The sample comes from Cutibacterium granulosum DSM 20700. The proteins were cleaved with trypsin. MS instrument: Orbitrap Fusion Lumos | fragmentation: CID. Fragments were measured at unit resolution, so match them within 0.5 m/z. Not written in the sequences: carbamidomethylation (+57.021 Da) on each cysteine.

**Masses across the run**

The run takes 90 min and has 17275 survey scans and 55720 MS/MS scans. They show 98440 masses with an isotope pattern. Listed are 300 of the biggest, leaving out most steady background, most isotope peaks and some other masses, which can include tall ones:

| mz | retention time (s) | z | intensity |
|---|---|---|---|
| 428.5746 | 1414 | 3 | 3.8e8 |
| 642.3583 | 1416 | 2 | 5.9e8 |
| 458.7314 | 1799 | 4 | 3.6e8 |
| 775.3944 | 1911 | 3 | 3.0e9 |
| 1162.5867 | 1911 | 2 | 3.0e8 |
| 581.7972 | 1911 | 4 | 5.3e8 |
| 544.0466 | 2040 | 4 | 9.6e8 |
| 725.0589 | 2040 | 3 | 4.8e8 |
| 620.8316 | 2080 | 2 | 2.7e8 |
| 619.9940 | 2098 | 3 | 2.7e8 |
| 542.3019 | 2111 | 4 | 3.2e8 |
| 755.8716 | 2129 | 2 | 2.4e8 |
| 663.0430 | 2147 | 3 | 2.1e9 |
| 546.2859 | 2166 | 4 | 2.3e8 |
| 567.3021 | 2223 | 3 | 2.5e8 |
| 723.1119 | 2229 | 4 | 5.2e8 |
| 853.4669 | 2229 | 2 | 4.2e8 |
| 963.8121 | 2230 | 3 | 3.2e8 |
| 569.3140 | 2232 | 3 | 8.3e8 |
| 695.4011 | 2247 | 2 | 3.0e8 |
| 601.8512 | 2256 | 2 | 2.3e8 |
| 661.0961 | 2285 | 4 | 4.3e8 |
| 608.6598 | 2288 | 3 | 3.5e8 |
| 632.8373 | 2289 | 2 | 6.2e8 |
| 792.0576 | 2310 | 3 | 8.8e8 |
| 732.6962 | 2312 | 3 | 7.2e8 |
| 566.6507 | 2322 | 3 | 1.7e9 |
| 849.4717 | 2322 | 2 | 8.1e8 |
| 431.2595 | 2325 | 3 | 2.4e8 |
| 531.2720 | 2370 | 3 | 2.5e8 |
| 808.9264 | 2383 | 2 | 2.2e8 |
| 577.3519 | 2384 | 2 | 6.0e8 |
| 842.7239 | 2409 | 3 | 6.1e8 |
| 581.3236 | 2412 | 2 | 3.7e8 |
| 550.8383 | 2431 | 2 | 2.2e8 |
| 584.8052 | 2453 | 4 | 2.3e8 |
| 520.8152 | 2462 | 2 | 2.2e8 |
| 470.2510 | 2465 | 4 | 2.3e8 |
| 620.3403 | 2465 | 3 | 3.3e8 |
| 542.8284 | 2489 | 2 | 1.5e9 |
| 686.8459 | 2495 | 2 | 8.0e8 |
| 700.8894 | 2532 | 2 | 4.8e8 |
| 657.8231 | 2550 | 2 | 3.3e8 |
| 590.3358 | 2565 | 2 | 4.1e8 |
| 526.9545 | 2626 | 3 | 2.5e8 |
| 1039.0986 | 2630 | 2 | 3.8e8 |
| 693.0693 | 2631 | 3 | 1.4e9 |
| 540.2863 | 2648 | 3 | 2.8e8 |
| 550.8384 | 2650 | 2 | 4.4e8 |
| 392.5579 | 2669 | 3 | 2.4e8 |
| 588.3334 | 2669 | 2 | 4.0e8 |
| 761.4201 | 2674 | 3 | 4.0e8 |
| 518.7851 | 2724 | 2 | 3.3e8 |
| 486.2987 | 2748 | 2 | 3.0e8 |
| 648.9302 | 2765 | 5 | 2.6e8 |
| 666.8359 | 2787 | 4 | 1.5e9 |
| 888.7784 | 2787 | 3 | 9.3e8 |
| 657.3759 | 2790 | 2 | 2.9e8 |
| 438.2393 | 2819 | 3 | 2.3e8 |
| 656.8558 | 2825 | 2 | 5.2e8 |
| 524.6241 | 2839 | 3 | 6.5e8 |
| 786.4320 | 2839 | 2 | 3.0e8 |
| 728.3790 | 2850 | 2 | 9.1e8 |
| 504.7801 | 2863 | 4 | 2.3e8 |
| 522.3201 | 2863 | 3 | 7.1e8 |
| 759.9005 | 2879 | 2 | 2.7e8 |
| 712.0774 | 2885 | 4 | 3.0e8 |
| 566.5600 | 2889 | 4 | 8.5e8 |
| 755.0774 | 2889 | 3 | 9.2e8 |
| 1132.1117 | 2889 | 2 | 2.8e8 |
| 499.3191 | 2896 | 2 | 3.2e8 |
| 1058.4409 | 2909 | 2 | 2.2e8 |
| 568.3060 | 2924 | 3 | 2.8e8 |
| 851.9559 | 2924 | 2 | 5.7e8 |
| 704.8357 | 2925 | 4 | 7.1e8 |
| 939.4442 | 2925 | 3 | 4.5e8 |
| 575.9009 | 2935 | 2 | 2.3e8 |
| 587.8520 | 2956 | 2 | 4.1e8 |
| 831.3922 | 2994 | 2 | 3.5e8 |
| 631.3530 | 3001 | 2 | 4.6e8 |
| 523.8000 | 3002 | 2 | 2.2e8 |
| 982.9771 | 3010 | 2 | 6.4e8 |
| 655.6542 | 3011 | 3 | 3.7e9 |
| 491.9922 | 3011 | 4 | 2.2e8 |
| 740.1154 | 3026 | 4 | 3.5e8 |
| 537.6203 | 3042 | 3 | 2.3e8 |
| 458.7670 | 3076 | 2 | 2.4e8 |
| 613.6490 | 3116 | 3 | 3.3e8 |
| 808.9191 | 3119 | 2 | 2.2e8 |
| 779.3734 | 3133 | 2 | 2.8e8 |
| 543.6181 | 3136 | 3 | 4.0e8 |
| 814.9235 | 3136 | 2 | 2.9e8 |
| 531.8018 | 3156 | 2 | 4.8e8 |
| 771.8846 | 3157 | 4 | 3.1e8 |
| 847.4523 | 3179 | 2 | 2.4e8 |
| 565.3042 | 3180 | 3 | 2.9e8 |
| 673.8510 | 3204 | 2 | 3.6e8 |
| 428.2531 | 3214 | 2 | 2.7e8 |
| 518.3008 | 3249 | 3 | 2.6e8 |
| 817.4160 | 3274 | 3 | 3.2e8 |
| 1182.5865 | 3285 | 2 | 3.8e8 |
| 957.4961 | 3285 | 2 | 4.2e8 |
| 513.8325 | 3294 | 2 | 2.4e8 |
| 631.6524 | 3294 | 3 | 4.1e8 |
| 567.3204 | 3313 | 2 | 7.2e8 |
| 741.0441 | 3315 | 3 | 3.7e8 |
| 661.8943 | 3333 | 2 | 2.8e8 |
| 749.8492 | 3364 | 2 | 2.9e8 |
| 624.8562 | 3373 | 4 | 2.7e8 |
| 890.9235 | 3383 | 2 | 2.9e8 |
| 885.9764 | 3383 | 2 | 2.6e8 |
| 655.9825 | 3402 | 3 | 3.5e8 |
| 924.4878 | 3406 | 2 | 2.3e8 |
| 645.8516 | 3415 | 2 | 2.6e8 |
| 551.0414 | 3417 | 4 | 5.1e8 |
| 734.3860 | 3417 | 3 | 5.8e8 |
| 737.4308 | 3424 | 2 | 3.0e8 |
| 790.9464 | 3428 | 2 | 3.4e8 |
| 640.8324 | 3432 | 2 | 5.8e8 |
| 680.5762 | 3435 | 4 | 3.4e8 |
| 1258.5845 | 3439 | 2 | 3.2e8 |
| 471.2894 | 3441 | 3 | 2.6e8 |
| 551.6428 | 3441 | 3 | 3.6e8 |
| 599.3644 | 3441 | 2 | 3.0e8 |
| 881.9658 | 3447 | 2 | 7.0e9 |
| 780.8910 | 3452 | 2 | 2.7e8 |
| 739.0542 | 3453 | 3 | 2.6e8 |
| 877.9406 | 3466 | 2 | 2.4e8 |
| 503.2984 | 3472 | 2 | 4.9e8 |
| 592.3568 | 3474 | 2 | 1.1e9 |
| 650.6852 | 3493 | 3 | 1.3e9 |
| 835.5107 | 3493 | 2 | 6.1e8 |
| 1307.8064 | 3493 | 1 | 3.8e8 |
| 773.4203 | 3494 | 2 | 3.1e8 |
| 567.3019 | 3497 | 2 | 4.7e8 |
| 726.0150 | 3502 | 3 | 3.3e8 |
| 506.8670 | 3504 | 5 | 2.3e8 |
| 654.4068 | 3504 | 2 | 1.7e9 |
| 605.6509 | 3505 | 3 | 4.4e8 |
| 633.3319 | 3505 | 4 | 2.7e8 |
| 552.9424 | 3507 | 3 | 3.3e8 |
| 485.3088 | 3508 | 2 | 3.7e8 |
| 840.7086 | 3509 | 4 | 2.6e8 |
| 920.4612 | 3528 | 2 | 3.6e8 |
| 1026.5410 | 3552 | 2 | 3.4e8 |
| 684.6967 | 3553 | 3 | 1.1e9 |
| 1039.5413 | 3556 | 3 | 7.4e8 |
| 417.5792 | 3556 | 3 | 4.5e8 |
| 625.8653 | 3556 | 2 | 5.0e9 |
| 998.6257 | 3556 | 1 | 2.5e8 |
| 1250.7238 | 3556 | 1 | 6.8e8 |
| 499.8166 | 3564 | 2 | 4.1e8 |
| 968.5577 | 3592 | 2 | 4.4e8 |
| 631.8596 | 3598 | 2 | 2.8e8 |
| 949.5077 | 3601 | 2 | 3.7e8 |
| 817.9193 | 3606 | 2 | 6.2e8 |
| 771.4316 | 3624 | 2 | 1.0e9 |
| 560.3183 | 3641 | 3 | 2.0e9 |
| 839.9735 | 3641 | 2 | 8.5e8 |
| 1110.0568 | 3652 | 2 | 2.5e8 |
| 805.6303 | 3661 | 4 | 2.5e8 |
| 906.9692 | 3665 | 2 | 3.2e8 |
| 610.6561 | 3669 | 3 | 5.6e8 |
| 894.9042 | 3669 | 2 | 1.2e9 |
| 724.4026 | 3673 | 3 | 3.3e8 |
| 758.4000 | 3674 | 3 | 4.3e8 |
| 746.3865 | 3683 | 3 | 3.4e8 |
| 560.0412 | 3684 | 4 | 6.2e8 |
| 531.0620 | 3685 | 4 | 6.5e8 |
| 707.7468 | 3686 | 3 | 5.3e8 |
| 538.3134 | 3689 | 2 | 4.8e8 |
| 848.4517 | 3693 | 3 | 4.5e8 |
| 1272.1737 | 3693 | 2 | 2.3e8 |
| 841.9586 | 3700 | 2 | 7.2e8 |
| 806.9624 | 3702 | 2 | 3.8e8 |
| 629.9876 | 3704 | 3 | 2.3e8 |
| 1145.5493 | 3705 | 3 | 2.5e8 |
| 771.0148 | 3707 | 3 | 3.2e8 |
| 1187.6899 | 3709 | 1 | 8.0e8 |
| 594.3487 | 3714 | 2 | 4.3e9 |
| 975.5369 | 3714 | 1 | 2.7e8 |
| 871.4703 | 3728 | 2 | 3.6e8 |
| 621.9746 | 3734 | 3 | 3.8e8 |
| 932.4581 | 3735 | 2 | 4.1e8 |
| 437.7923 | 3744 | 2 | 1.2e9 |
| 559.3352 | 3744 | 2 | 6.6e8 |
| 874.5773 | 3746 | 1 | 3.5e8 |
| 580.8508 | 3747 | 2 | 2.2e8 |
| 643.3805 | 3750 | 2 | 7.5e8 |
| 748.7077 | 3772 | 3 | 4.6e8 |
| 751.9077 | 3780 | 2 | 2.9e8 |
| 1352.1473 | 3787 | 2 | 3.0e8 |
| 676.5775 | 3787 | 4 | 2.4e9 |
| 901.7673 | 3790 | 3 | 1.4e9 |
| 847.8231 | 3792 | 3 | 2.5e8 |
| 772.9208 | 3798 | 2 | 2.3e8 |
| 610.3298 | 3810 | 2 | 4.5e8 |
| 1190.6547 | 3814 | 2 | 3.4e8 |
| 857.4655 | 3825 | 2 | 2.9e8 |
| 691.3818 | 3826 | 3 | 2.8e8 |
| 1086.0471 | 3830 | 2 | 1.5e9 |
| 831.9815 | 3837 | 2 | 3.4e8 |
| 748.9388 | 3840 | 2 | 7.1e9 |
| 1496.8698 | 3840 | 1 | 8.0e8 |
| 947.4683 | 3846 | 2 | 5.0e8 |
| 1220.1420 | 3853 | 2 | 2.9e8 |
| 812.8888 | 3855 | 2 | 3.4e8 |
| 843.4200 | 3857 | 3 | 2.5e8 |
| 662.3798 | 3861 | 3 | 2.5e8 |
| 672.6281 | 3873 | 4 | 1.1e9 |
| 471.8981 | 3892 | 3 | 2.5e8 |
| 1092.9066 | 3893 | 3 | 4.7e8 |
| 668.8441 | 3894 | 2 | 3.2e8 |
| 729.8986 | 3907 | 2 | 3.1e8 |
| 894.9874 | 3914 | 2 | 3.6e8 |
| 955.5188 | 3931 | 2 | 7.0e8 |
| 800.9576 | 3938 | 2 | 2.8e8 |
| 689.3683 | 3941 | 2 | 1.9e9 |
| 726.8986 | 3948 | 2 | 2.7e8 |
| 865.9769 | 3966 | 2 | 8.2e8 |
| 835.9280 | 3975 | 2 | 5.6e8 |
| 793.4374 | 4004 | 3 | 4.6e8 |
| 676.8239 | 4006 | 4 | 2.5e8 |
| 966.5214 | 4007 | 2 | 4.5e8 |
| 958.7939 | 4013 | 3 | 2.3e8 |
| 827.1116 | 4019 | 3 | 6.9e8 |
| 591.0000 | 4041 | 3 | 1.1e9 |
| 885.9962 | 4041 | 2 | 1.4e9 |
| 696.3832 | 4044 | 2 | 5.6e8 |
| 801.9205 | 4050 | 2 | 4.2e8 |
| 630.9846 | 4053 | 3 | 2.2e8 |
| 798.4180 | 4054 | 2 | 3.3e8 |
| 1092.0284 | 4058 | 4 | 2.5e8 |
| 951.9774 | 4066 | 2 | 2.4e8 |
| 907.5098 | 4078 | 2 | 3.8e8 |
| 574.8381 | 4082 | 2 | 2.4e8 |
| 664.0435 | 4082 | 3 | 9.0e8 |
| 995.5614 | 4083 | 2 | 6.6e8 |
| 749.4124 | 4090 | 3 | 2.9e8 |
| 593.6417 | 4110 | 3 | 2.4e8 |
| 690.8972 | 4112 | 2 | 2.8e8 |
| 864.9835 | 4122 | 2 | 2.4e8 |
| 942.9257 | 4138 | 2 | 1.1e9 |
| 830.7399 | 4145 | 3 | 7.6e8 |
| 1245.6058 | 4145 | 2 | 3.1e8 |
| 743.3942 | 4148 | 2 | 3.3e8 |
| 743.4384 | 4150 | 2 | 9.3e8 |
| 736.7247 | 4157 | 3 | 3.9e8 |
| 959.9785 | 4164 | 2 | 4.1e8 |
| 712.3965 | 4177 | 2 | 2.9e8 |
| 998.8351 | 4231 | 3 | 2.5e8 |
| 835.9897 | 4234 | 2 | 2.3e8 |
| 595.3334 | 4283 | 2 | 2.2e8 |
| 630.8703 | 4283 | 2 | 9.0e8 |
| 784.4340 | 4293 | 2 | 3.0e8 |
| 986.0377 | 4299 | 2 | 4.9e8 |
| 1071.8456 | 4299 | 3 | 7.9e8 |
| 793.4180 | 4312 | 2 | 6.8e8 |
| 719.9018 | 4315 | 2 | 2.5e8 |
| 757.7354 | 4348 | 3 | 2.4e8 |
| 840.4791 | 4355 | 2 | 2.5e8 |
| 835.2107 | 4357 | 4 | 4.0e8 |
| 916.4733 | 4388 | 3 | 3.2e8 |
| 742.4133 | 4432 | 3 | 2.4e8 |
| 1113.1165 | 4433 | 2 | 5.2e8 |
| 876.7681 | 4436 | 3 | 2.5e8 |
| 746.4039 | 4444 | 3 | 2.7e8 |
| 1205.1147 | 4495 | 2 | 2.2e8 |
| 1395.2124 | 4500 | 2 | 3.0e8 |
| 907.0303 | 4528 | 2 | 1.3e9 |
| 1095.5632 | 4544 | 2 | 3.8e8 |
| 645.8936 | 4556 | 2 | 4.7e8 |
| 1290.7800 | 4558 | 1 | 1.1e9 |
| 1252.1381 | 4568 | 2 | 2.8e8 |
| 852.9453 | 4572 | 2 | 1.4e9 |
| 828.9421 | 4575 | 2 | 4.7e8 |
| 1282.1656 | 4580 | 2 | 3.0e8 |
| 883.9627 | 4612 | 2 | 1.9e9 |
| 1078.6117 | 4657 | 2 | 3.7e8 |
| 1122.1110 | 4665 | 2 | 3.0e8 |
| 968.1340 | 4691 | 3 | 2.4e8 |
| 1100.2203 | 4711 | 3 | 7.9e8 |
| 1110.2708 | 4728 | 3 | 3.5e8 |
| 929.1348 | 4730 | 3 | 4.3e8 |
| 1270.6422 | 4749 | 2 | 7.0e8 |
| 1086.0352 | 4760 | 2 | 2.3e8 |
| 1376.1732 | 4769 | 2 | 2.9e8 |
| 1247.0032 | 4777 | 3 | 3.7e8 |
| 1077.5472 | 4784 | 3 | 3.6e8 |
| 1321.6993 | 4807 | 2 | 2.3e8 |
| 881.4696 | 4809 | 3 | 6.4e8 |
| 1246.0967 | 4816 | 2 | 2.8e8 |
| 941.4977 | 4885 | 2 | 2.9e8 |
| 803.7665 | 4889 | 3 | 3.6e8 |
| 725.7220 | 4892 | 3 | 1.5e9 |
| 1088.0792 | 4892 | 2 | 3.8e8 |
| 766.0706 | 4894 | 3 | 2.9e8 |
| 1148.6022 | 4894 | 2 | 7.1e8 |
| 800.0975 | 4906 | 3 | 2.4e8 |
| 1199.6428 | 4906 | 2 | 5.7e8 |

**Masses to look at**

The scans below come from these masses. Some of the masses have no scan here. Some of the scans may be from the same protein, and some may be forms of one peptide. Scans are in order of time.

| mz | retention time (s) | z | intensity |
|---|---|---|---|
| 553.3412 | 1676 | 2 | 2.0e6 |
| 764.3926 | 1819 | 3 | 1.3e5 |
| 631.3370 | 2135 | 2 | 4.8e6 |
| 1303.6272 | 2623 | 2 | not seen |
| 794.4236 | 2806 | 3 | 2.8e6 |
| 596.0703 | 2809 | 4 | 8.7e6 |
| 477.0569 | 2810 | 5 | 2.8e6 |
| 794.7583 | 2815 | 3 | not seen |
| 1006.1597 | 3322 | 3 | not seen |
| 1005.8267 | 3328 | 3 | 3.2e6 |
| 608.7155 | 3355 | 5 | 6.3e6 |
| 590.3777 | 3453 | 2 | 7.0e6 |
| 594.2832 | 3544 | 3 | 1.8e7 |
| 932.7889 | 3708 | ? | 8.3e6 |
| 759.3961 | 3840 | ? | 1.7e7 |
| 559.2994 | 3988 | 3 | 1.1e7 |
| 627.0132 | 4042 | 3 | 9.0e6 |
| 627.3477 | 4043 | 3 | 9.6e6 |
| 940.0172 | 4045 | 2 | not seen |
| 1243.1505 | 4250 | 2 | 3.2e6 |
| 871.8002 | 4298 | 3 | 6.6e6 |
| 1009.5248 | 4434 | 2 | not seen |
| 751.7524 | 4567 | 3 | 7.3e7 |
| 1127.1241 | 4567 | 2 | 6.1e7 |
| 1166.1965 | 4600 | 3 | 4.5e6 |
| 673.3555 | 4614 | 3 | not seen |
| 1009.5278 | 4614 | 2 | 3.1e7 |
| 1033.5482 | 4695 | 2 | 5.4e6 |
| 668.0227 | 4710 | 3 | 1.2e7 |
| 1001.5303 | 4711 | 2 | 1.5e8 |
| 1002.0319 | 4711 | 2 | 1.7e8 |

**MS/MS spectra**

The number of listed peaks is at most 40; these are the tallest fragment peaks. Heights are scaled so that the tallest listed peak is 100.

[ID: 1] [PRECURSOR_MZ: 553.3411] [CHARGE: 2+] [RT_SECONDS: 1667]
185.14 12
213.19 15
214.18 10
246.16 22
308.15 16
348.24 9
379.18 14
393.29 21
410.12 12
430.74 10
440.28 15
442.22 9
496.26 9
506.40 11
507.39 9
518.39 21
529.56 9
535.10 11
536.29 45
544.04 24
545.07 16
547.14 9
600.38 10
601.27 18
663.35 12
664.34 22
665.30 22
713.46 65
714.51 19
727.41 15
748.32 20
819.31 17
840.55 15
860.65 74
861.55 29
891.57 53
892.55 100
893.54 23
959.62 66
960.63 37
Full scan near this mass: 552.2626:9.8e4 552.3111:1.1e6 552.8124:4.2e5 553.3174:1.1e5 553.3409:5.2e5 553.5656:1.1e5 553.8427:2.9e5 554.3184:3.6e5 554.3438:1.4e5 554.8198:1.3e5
Top hit: RIQTTIFVK
Conf.: 0.99
Assignments:
860.65: b7
959.62: b8
713.46: b6
960.63: b8 isotope
861.55: b7 isotope
246.16: y2
393.29: y3
714.51: b6 isotope
506.40: y4
600.38: b5
430.74: b7++

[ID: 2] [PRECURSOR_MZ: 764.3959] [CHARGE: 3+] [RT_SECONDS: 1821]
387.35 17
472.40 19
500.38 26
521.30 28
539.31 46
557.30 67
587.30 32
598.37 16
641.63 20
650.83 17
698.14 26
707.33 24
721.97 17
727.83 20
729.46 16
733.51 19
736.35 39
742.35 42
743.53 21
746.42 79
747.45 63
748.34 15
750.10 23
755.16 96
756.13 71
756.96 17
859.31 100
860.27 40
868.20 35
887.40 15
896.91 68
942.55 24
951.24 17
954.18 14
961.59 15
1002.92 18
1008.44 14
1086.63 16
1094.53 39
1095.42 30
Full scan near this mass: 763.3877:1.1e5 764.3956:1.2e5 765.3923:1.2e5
Top hit: no reliable match

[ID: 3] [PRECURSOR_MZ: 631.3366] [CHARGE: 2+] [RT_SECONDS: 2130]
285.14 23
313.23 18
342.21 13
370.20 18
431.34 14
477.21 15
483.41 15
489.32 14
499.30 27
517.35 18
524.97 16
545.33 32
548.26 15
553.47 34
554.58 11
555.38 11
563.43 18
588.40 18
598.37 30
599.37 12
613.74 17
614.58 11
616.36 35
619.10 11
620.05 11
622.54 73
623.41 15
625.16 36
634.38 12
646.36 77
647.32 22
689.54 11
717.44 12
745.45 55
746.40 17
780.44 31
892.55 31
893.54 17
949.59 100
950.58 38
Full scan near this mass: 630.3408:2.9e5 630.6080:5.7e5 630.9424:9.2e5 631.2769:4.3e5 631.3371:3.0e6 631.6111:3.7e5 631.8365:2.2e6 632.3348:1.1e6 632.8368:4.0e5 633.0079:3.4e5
Top hit: GVGVGFVTNNAAR
Conf.: 0.99
Assignments:
949.59: y9
646.36: y6
622.54: precursor-H2O++
745.45: y7
950.58: y9 isotope
616.36: b7
553.47: y11++
545.33: y5
892.55: y8
598.37: b7-H2O
499.30: b6-H2O
285.14: a4
647.32: y6 isotope
517.35: b6
313.23: b4
588.40: a7
370.20: b5
746.40: y7 isotope
893.54: y8 isotope
524.97: y10++
489.32: a6
431.34: y4
342.21: a5
717.44: b8
599.37: b7-H2O isotope

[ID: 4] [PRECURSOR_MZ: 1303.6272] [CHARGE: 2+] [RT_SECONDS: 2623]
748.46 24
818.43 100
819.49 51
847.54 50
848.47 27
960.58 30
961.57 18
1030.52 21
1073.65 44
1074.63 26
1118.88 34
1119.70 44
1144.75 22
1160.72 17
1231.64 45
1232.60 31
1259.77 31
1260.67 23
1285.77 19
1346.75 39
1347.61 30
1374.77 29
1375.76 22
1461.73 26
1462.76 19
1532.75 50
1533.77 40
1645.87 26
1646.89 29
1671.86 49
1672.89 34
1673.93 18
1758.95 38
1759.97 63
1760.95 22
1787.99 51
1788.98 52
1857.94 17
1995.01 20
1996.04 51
Top hit: no reliable match

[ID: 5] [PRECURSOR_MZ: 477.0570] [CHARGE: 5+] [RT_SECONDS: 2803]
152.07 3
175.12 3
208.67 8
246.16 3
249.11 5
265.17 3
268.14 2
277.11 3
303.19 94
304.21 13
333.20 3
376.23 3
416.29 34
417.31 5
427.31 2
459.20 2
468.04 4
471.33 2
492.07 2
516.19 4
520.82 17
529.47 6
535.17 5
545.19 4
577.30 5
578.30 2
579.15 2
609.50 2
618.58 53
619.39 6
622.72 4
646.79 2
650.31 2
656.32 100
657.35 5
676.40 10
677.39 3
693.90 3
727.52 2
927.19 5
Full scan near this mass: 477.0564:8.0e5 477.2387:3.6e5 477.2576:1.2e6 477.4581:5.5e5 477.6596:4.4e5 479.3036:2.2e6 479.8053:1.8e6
Top hit: LGCHRPIFVGDRLDTDILGAR
Conf.: 0.90
Assignments:
656.32: b17+++
303.19: y3
618.58: b16+++
416.29: y4
208.67: y4++
529.47: y5
927.19: b16++
417.31: y4 isotope
246.16: y2
175.12: y1
265.17: y5++
152.07: y3++

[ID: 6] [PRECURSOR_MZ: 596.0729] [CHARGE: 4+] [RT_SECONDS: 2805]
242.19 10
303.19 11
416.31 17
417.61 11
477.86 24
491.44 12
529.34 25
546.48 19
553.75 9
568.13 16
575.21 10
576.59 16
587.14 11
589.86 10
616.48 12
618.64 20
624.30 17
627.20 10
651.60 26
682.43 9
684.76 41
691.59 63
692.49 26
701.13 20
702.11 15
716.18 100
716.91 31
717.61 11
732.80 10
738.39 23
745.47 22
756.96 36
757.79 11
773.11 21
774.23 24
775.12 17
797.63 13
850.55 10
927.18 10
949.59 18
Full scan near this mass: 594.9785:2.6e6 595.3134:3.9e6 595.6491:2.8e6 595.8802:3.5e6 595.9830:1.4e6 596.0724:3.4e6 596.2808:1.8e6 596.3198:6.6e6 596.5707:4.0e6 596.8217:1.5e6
Same neutral mass as scan 5, at another charge and at about the same time. Recurring here: scan 5's b16++, y3, y4 and y5.
Top hit: LGCHRPIFVGDRLDTDILGAR
Conf.: 0.90
Assignments:
684.76: y18+++
756.96: y20+++
651.60: y12++
529.34: y5
745.47: y7
701.13: y13++
546.48: b14+++
416.31: y4
624.30: b5
491.44: b8++
303.19: y3
927.18: b16++

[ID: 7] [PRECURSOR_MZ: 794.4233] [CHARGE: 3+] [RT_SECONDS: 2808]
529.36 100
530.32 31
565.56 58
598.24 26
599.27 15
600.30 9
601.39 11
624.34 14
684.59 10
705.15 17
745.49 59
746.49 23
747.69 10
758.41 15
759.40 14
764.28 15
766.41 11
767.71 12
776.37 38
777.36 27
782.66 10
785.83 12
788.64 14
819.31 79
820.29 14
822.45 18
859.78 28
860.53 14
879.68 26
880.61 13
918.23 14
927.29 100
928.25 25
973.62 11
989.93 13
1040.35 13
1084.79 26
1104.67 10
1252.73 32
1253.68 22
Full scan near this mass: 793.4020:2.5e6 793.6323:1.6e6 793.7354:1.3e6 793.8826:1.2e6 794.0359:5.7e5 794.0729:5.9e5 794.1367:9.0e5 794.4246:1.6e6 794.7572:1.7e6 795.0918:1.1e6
The same neutral mass as scan 6, in a different charge state and at about the same time. Shared peaks include that scan's b5, b16++, y5, y7 and y18+++.
Top hit: LGCHRPIFVGDRLDTDILGAR
Conf.: 0.90
Assignments:
927.29: b16++
529.36: y5
819.31: b14++
745.49: y7
565.56: y10++
1252.73: b11
530.32: y5 isotope
879.68: y16++
746.49: y7 isotope
1253.68: b11 isotope
705.15: b12++
918.23: b16-H2O++
788.64: precursor-H2O+++
624.34: b5
1040.35: b18++
973.62: y9
684.59: y18+++

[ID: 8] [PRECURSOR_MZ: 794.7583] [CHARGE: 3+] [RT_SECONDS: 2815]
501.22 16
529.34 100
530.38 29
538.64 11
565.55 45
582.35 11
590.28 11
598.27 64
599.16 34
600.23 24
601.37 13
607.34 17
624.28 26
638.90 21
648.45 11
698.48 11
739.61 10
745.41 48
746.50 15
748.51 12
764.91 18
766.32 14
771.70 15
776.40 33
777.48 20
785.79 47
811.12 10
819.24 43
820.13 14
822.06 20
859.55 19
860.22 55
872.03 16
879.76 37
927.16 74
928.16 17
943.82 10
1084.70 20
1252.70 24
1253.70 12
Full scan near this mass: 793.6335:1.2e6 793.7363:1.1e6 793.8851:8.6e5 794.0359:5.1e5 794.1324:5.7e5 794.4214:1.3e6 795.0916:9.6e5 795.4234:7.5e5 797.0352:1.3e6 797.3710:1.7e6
Top hit: LGCHRPIFVGDRLDTDILGAR selected as M+1
Conf.: 0.90
Assignments:
529.34: y5
927.16: b16++
745.41: y7
565.55: y10++
819.24: b14++
879.76: y16++
530.38: y5 isotope
624.28: b5
1252.70: b11
638.90: y17+++
822.06: y15-H2O++
607.34: b5-NH3
746.50: y7 isotope
1253.70: b11 isotope

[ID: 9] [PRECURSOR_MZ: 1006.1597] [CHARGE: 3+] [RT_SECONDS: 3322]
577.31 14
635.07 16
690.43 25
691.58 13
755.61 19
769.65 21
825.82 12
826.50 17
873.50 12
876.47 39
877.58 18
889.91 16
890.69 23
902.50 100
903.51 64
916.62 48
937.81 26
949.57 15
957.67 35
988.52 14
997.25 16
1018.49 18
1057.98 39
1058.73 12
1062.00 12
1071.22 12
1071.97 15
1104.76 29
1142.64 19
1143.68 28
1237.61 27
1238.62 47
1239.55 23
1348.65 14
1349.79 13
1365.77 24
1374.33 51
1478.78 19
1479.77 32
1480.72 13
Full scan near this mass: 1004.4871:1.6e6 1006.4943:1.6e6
Top hit: GLVPVHSADEHPQ[Deamidated]AVIQGYDPDIEWSR
Conf.: 0.55
Alternatives: GLVPVHSADEHPQAVIQGYDPDIEWSR selected as M+1 (0.25)
A deamidated peptide is hard to tell from a heavier isotope of the unmodified one.
Assignments under the best match:
902.50: y7
903.51: y7 isotope
1374.33: y24++
916.62: y24+++
1057.98: b20++
876.47: b9
1479.77: y26++
1237.61: y10
690.43: y5 or b7
1365.77: y11 or y24-NH3++
890.69: b17++
1142.64: b11
1478.78: y12
877.58: b9 isotope
826.50: b16++
949.57: y25+++
577.31: y4
1348.65: y11-NH3
1349.79: y11-NH3 isotope
1071.22: y18++

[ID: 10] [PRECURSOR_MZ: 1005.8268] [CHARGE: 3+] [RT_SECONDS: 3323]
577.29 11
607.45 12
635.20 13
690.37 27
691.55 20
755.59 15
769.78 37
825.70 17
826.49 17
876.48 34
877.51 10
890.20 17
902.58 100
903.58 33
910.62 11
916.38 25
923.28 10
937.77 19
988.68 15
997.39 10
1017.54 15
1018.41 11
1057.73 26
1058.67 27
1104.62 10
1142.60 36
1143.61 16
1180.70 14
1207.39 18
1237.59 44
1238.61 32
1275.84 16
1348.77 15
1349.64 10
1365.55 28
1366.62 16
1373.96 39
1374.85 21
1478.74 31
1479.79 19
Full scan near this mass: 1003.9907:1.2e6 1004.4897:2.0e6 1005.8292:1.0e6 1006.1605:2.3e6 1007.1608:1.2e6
Top hit: GLVPVHSADEHPQAVIQGYDPDIEWSR
Conf.: 0.99
Assignments:
902.58: y7
1237.59: y10
1373.96: y24++
769.78: b15++
1142.60: b11
876.48: b9
903.58: y7 isotope
1238.61: y10 isotope
1478.74: y12
1365.55: y11
690.37: y5
1057.73: b20++
916.38: y24+++
937.77: y16++
1207.39: y21++
890.20: b17++
1366.62: y11 isotope
1143.61: b11 isotope
1275.84: y22++ or b24-H2O++
1017.54: y8
1180.70: y9
1018.41: y8 isotope
577.29: y4
877.51: b9 isotope

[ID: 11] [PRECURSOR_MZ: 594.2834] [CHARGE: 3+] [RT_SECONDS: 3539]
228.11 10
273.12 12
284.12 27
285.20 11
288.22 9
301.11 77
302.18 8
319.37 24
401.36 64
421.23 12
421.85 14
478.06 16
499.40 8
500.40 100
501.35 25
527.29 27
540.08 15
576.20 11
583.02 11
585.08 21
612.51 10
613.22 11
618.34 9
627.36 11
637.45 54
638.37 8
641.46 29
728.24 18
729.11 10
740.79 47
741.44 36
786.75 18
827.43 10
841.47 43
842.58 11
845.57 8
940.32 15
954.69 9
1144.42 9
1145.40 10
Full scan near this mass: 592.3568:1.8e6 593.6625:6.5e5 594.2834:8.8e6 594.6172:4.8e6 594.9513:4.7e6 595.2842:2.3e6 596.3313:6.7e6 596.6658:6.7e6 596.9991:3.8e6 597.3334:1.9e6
Top hit: no reliable match

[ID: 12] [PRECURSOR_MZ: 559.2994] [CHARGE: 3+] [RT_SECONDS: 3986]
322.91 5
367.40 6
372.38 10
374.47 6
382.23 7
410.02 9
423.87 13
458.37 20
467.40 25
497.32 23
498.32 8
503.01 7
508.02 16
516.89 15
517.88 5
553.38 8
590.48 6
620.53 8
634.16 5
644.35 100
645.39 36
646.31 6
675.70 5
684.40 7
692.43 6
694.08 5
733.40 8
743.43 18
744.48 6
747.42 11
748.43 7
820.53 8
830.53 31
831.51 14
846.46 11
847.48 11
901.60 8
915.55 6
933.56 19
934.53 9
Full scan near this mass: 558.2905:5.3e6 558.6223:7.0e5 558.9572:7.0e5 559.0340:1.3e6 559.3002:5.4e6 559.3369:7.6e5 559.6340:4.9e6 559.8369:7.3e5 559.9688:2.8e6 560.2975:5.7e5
Top hit: VPVNHDALSVFDLLH
Conf.: 0.99
Assignments:
644.35: y5
645.39: y5 isotope
830.53: y7
467.40: b9++
497.32: y4
458.37: b9-H2O++
933.56: b9
743.43: y6
508.02: y9++ or b10-H2O++
516.89: b10++
831.51: y7 isotope
423.87: b8++
846.46: b8
372.38: y6++
934.53: b9 isotope
733.40: b7
498.32: y4 isotope
382.23: y3
744.48: y6 isotope
590.48: b11++
915.55: b9-H2O
367.40: b7++

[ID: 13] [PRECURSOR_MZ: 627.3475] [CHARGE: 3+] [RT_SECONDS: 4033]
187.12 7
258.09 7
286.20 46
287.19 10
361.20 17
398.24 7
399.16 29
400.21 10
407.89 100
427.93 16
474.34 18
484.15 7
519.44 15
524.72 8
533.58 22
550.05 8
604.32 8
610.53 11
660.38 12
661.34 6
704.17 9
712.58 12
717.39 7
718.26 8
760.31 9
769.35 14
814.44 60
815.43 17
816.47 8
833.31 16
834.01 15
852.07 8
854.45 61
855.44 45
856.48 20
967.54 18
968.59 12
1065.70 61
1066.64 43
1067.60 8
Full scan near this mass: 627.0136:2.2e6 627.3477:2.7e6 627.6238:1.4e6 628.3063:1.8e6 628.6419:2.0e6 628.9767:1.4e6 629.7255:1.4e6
Top hit: TLQLYHLPVPGWLADR selected as M+1
Conf.: 0.90
Alternatives: TLQ[Deamidated]LYHLPVPGWLADR (0.10)
A deamidated peptide is hard to tell from a heavier isotope of the unmodified one.
Assignments under the best match:
407.89: y7++
1065.70: b9
814.44: y7
1066.64: b9 isotope
533.58: b9++
474.34: y4
361.20: y3
815.43: y7 isotope
833.31: y14++
769.35: y13++
712.58: y12++
660.38: y5
610.53: b11++
717.39: y6
484.15: b8++
187.12: a2
661.34: y5 isotope

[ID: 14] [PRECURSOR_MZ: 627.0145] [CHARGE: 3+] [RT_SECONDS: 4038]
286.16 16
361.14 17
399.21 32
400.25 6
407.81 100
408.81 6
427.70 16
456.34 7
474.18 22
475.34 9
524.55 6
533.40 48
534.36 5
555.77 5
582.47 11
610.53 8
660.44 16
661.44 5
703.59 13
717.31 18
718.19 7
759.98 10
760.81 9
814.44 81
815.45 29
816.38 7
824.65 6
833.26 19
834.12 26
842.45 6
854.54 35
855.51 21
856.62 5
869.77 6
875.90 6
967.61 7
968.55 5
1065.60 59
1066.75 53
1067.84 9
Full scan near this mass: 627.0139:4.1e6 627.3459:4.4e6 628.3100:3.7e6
Top hit: TLQLYHLPVPGWLADR
Conf.: 0.99
Assignments:
407.81: y7++
814.44: y7
1065.60: b9
533.40: b9++
815.45: y7 isotope
474.18: y4
833.26: y14++
717.31: y6
361.14: y3
660.44: y5
703.59: b12++ or y12-H2O++
759.98: b13++ or y13-H2O++
475.34: y4 isotope
610.53: b11++
718.19: y6 isotope
456.34: b4
555.77: y14+++
661.44: y5 isotope

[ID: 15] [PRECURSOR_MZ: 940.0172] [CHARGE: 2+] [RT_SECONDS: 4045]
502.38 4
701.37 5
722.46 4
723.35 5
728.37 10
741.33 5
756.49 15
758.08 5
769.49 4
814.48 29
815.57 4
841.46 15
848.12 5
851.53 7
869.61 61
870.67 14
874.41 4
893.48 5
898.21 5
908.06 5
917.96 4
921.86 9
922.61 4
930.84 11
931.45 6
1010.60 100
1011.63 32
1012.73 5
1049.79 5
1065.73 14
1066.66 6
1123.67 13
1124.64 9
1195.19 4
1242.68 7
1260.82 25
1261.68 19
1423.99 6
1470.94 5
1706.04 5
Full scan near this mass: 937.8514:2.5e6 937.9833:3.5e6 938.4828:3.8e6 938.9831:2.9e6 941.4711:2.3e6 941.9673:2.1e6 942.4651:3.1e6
Top hit: TLQLYHLPVPGWLADR
Conf.: 0.90
Assignments:
1010.60: y9
869.61: b7
1011.63: y9 isotope
814.48: y7
1260.82: y11
1261.68: y11 isotope
756.49: b6
841.46: a7
870.67: b7 isotope
1065.73: b9
1123.67: y10
930.84: precursor-H2O++
728.37: a6
1124.64: y10 isotope
851.53: b7-H2O
1242.68: y11-H2O
1066.66: b9 isotope
815.57: y7 isotope

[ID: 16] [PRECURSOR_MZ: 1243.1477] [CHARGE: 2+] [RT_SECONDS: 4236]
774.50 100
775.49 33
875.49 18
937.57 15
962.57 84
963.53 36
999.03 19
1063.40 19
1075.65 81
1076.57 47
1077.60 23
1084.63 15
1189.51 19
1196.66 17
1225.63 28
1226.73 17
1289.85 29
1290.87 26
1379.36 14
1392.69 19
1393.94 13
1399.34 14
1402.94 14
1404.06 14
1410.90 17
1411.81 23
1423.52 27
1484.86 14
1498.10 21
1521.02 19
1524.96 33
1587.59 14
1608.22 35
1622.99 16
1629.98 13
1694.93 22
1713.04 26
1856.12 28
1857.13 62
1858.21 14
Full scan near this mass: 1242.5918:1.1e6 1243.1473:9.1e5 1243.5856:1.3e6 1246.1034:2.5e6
Top hit: AMVEAGAPENLITIISTPSVENTK
Conf.: 0.90
Assignments:
774.50: y7
962.57: y9
1075.65: y10
1076.57: y10 isotope
963.53: y9 isotope
775.49: y7 isotope
1289.85: y12
1856.12: y17
1290.87: y12 isotope
1694.93: b17-NH3
875.49: y8
1196.66: b12
1410.90: b14
1404.06: y13 isotope
1402.94: y13
1629.98: y15

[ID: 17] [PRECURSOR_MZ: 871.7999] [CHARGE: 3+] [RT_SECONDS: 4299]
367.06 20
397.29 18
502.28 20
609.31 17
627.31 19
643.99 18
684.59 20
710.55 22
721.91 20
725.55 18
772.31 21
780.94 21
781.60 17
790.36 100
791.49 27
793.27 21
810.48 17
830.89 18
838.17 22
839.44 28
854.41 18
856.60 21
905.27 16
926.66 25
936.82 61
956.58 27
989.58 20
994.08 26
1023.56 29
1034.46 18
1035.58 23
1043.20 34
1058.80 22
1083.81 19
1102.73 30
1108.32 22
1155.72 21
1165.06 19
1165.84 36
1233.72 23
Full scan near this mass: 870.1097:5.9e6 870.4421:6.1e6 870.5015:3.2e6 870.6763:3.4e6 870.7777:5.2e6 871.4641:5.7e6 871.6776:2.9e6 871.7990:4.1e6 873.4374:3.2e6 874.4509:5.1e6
Top hit: LGIDEVDYEGPVGLPSVLVEEVRK selected as M+1
Conf.: 0.55
Assignments:
790.36: y15++
1043.20: y19++
1233.72: b23++
1058.80: y9
1155.72: y10
1165.06: y21++
627.31: b6
854.41: y16++ or y7-H2O
1034.46: b9
609.31: b6-H2O
905.27: b8

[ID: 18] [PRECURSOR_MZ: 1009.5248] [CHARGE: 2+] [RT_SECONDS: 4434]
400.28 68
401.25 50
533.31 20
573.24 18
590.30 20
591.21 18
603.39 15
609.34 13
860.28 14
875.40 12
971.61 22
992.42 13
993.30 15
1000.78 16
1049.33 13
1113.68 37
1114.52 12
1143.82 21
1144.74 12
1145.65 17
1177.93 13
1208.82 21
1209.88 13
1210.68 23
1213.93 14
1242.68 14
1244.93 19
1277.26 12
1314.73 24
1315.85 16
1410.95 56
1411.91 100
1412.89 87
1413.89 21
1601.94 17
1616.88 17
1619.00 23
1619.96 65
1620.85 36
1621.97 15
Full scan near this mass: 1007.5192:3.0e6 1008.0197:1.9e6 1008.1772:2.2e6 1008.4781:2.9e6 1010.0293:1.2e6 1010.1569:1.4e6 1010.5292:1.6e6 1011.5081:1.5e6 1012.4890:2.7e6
Top hit: SQGMGFPAVQLM[Oxidation]ELIPGVK
Conf.: 0.60
Assignments:
400.28: y4
1410.95: y13
1619.00: b15
1143.82: y10
590.30: b6-H2O
1601.94: b15-NH3
1000.78: precursor-H2O++
1242.68: y11
875.40: b9
1144.74: y10 isotope

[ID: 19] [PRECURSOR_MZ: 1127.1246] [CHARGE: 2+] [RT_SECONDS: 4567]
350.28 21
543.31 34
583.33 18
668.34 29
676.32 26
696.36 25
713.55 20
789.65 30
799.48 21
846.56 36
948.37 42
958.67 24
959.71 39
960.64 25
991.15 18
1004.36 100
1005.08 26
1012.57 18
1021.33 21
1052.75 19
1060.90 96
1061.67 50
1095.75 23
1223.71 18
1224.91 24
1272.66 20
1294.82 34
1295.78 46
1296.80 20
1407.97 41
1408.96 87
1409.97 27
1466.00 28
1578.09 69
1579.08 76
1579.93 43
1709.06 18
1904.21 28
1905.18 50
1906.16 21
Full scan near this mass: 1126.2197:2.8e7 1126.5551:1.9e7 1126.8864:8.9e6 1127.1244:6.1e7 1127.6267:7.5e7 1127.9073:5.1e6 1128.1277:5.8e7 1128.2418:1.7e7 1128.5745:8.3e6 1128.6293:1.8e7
Top hit: IVHPVWLLHQALGLSDNLLD
Conf.: 0.99
Assignments:
1004.36: b18++
1060.90: b19++
1408.96: y13
1579.08: b14 isotope
1578.09: b14
1295.78: y12
1407.97: b12
959.71: y9
846.56: y8
1294.82: b11
789.65: y7
1904.21: y17
1409.97: y13 isotope
676.32: y6
960.64: y9 isotope
958.67: b8
1095.75: b9
1021.33: y18++
350.28: b3
1296.80: y12 isotope
1223.71: b10

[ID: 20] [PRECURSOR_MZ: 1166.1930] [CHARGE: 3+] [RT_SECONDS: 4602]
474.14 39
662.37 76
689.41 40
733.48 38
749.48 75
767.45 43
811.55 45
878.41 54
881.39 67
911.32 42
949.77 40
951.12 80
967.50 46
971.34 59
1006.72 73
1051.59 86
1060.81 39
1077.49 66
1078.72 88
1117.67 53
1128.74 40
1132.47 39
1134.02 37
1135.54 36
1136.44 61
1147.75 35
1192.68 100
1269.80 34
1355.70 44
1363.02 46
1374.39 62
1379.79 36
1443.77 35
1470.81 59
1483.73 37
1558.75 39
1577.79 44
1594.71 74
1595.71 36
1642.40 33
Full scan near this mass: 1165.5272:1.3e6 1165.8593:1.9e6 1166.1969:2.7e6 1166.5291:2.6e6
Top hit: EGMVLHGPAGWGEWSPFWDYDAQESSTWLR selected as M+2
Conf.: 0.90
Assignments:
1192.68: y10 or b12
951.12: y15++
662.37: y5
749.48: y6
1594.71: b15
1006.72: y8
1077.49: y9
1470.81: y12
878.41: y7
1355.70: y11
474.14: y3
1135.54: b11
1595.71: b15 isotope

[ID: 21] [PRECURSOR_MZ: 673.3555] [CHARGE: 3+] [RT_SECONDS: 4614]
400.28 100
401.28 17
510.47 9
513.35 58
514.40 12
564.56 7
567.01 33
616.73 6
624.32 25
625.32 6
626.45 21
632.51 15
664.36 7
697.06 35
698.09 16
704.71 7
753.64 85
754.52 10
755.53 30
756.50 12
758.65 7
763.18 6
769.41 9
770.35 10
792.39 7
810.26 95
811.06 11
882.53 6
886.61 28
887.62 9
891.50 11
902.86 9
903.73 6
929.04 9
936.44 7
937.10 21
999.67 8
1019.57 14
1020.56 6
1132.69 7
Top hit: SQGM[Oxidation]GFPAVQLMELIPGVK
Conf.: 0.99
Assignments:
400.28: y4
810.26: b15++
753.64: b14++
513.35: y5
697.06: b13++
567.01: b11++
755.53: y7
886.61: y8
624.32: b6
626.45: y6
401.28: y4 isotope
632.51: b12++
1019.57: b10
514.40: y5 isotope
756.50: y7 isotope
891.50: b9
510.47: b10++
887.62: y8 isotope
999.67: y9
792.39: b8
564.56: y10++
1132.69: b11
936.44: b18++
625.32: b6 isotope
1020.56: b10 isotope

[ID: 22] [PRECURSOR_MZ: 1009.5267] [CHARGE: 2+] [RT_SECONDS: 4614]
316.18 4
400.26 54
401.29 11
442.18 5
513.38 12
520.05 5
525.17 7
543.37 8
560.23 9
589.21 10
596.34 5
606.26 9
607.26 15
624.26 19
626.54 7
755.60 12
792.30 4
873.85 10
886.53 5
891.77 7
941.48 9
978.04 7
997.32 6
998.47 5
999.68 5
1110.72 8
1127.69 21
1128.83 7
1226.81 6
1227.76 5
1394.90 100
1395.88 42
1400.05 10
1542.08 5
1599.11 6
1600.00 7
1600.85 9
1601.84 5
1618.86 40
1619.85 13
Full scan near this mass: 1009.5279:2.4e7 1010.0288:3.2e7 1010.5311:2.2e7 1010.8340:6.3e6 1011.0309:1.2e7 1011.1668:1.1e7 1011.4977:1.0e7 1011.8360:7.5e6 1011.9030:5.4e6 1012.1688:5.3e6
Same neutral mass as scan 21, in a different charge state and at about the same time. Recurring here: that scan's b6, b8, y4, y5, y6, y7 and y8.
Top hit: SQGM[Oxidation]GFPAVQLMELIPGVK
Conf.: 0.99
Assignments:
1394.90: y13
400.26: y4
1395.88: y13 isotope
1618.86: b15
1127.69: y10
624.26: b6
607.26: b6-NH3
1619.85: b15 isotope
513.38: y5
755.60: y7
401.29: y4 isotope
873.85: y16++
606.26: b6-H2O
1600.85: b15-H2O
1110.72: y10-NH3
1600.00: y15 isotope
626.54: y6
1128.83: y10 isotope
1599.11: y15
1226.81: y11
596.34: a6
1227.76: y11 isotope
1542.08: y14
886.53: y8
792.30: b8

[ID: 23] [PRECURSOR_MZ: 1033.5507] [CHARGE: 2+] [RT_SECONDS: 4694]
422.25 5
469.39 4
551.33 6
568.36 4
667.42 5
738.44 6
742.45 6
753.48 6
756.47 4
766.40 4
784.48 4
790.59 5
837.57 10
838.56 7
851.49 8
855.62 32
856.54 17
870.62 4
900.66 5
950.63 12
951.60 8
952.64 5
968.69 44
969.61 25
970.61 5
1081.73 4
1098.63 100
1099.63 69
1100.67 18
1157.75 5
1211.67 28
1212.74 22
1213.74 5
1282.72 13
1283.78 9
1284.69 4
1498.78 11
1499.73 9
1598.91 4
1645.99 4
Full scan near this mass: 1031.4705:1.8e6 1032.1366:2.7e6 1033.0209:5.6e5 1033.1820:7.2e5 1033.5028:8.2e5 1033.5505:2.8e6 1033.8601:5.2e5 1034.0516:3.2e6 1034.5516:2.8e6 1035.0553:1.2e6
Top hit: EIIIVSEALPTFMAEFQK
Conf.: 0.99
Assignments:
1098.63: y9
1099.63: y9 isotope
968.69: b9
855.62: b8
1211.67: y10
969.61: b9 isotope
1212.74: y10 isotope
856.54: b8 isotope
1282.72: y11
950.63: b9-H2O
1498.78: y13
837.57: b8-H2O
1283.78: y11 isotope
1499.73: y13 isotope
951.60: b9-H2O isotope
551.33: y4
753.48: y6
790.59: y14-H2O++
900.66: y7
422.25: y3
568.36: b5
469.39: b4
766.40: b7-H2O
756.47: a7
784.48: b7

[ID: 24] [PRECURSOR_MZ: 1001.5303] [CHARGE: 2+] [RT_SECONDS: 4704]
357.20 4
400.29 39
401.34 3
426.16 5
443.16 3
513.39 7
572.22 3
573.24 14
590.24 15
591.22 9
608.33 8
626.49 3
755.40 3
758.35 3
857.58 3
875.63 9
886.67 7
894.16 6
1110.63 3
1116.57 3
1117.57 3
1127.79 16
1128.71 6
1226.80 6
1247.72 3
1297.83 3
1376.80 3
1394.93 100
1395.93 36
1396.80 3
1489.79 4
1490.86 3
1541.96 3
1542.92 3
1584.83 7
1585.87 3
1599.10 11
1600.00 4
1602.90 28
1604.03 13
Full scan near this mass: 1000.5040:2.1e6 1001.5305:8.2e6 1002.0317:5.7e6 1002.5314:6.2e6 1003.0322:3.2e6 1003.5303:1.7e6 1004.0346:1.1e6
Compared with scan 22, the neutral mass is about 15.99 Da lighter. Recurring here: that scan's y5, y6, y8, y10, y11, y13, y14 and y15. Moved by the same mass: that scan's b6 to 608.33, b15 to 1602.90.
Top hit: SQGMGFPAVQLMELIPGVK
Conf.: 0.99
Assignments:
1394.93: y13
400.29: y4
1395.93: y13 isotope
1602.90: b15
1127.79: y10
590.24: b6-H2O
1604.03: b15 isotope
1599.10: y15
875.63: b9
608.33: b6
513.39: y5
1584.83: b15-H2O
886.67: y8
894.16: y17++
1226.80: y11
1128.71: y10 isotope
1600.00: y15 isotope
1489.79: b14
857.58: b9-H2O
758.35: b8-H2O
1110.63: y10-NH3
1541.96: y14
401.34: y4 isotope
1116.57: b11
626.49: y6
1297.83: y12
443.16: b5-H2O
1542.92: y14 isotope
1490.86: b14 isotope
1247.72: b12
1117.57: b11 isotope

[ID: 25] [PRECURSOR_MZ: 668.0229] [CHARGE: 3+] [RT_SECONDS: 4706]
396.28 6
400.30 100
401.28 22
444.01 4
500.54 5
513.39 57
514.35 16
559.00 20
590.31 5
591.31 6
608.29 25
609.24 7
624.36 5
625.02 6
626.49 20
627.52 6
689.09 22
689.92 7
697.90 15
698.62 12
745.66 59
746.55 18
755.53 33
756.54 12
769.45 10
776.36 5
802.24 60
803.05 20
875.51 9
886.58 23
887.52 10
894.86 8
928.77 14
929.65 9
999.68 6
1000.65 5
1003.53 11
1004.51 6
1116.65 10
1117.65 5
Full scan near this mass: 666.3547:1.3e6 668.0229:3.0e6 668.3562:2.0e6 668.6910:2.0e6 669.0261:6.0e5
Same neutral mass as scan 24, at another charge and at about the same time. Recurring here: scan 24's b6, b9, b11, y4, y5, y6 and y8.
Top hit: SQGMGFPAVQLMELIPGVK
Conf.: 0.99
Assignments:
400.30: y4
802.24: b15++
745.66: b14++
513.39: y5
755.53: y7
608.29: b6
886.58: y8
401.28: y4 isotope
689.09: b13++ or y13-H2O++
626.49: y6
559.00: b11++
514.35: y5 isotope
697.90: y13++
928.77: b18++
756.54: y7 isotope
1003.53: b10
887.52: y8 isotope
1116.65: b11
875.51: b9
609.24: b6 isotope
1004.51: b10 isotope
627.52: y6 isotope
591.31: b6-NH3
999.68: y9
590.31: b6-H2O
1117.65: b11 isotope
776.36: b8
624.36: b12++
500.54: y9++
444.01: y8++

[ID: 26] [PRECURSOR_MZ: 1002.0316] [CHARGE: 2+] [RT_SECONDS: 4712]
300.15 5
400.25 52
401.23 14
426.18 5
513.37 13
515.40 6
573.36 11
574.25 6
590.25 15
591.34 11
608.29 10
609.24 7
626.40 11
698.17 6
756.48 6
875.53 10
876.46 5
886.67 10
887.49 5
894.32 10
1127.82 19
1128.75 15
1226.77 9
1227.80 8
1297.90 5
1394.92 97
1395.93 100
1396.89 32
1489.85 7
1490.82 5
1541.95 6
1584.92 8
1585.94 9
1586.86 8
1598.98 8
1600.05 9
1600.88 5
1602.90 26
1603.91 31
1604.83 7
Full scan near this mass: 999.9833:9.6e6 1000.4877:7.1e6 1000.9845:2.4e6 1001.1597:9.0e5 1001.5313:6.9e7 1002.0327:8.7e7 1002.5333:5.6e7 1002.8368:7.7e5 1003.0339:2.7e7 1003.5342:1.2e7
Top hit: SQGMGFPAVQLMELIPGVK selected as M+1
Conf.: 0.99
Assignments:
1395.93: y13 isotope
1394.92: y13
400.25: y4
1603.91: b15 isotope
1602.90: b15
1127.82: y10
590.25: b6-H2O
1128.75: y10 isotope
401.23: y4 isotope
513.37: y5
626.40: y6
608.29: b6
886.67: y8
875.53: b9
894.32: y17++
1600.05: y15 isotope
1226.77: y11
1585.94: b15-NH3
1598.98: y15
1584.92: b15-H2O
1586.86: b15-NH3 isotope
1227.80: y11 isotope
1489.85: b14
698.17: y13++
1541.95: y14
876.46: b9 isotope
1297.90: y12
1490.82: b14 isotope
887.49: y8 isotope

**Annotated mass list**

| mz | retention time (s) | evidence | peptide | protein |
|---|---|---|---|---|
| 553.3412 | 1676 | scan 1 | RIQTTIFVK | Aldehyde dehydrogenase (A0A9X5LT57) |
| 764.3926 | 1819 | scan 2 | unknown | - |
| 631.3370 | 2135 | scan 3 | GVGVGFVTNNAAR | Hydrolase (A0A9X5LTT0) |
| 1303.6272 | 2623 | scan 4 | unknown | - |
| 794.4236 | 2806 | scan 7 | LGCHRPIFVGDRLDTDILGAR | Hydrolase (A0A9X5LTT0) |
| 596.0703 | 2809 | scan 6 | LGCHRPIFVGDRLDTDILGAR | Hydrolase (A0A9X5LTT0) |
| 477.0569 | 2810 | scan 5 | LGCHRPIFVGDRLDTDILGAR | Hydrolase (A0A9X5LTT0) |
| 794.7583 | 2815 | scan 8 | LGCHRPIFVGDRLDTDILGAR selected as M+1 | Hydrolase (A0A9X5LTT0) |
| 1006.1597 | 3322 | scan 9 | GLVPVHSADEHPQ[Deamidated]AVIQGYDPDIEWSR (uncertain) | Hydrolase (A0A9X5LTT0), if the peptide is right |
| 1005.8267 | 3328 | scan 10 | GLVPVHSADEHPQAVIQGYDPDIEWSR | Hydrolase (A0A9X5LTT0) |
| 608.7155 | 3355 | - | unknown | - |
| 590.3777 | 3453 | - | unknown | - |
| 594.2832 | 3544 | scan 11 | unknown | - |
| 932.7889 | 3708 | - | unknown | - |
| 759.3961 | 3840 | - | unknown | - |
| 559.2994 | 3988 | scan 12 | VPVNHDALSVFDLLH | Hydrolase (A0A9X5LTT0) |
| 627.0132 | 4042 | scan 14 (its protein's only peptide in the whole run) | TLQLYHLPVPGWLADR | menC (rests on one peptide) |
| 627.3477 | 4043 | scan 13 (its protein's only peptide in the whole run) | TLQLYHLPVPGWLADR selected as M+1 | menC (rests on one peptide) |
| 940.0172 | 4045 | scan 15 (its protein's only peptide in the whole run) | TLQLYHLPVPGWLADR | menC (rests on one peptide) |
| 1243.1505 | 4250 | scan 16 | AMVEAGAPENLITIISTPSVENTK | Aldehyde dehydrogenase (A0A9X5LT57) |
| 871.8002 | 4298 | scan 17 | LGIDEVDYEGPVGLPSVLVEEVRK selected as M+1 (uncertain) | - |
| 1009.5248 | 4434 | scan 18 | SQGMGFPAVQLM[Oxidation]ELIPGVK (uncertain) | Glycerol-3-phosphate dehydrogenase (A0A9X5LT61), if the peptide is right |
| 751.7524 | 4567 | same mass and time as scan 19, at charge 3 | IVHPVWLLHQALGLSDNLLD | Glycerol-3-phosphate dehydrogenase (A0A9X5LT61) |
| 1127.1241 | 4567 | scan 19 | IVHPVWLLHQALGLSDNLLD | Glycerol-3-phosphate dehydrogenase (A0A9X5LT61) |
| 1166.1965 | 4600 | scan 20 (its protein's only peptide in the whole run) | EGMVLHGPAGWGEWSPFWDYDAQESSTWLR selected as M+2 | menC (rests on one peptide) |
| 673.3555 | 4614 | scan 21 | SQGM[Oxidation]GFPAVQLMELIPGVK | Glycerol-3-phosphate dehydrogenase (A0A9X5LT61) |
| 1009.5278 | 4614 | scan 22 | SQGM[Oxidation]GFPAVQLMELIPGVK | Glycerol-3-phosphate dehydrogenase (A0A9X5LT61) |
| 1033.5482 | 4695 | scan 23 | EIIIVSEALPTFMAEFQK | Aldehyde dehydrogenase (A0A9X5LT57) |
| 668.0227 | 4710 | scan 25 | SQGMGFPAVQLMELIPGVK | Glycerol-3-phosphate dehydrogenase (A0A9X5LT61) |
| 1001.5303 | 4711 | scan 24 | SQGMGFPAVQLMELIPGVK | Glycerol-3-phosphate dehydrogenase (A0A9X5LT61) |
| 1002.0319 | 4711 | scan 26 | SQGMGFPAVQLMELIPGVK selected as M+1 | Glycerol-3-phosphate dehydrogenase (A0A9X5LT61) |

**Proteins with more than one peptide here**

- Scans 1, 16 and 23: 3 peptides of Aldehyde dehydrogenase (L860_07375, A0A9X5LT57). These scans cover residues 171-194, 266-283 and 399-407 of its 451 residues.
- Scans 3, 5, 6, 7, 8, 10 and 12: 4 peptides of Hydrolase (L860_03315, A0A9X5LTT0). These scans cover residues 41-53, 111-137, 203-223 and 317-331 of its 331 residues. Scan 9 may belong here too.
- Scans 13, 14, 15 and 20: 2 peptides of o-succinylbenzoate synthase (menC, U1GCF5). These scans cover residues 2-17 and 40-69 of its 364 residues.
- Scans 19, 21, 22, 24, 25 and 26: 2 peptides of Glycerol-3-phosphate dehydrogenase (L860_07090, A0A9X5LT61). These scans cover residues 316-334 and 397-416 of its 416 residues. Scan 18 may belong here too.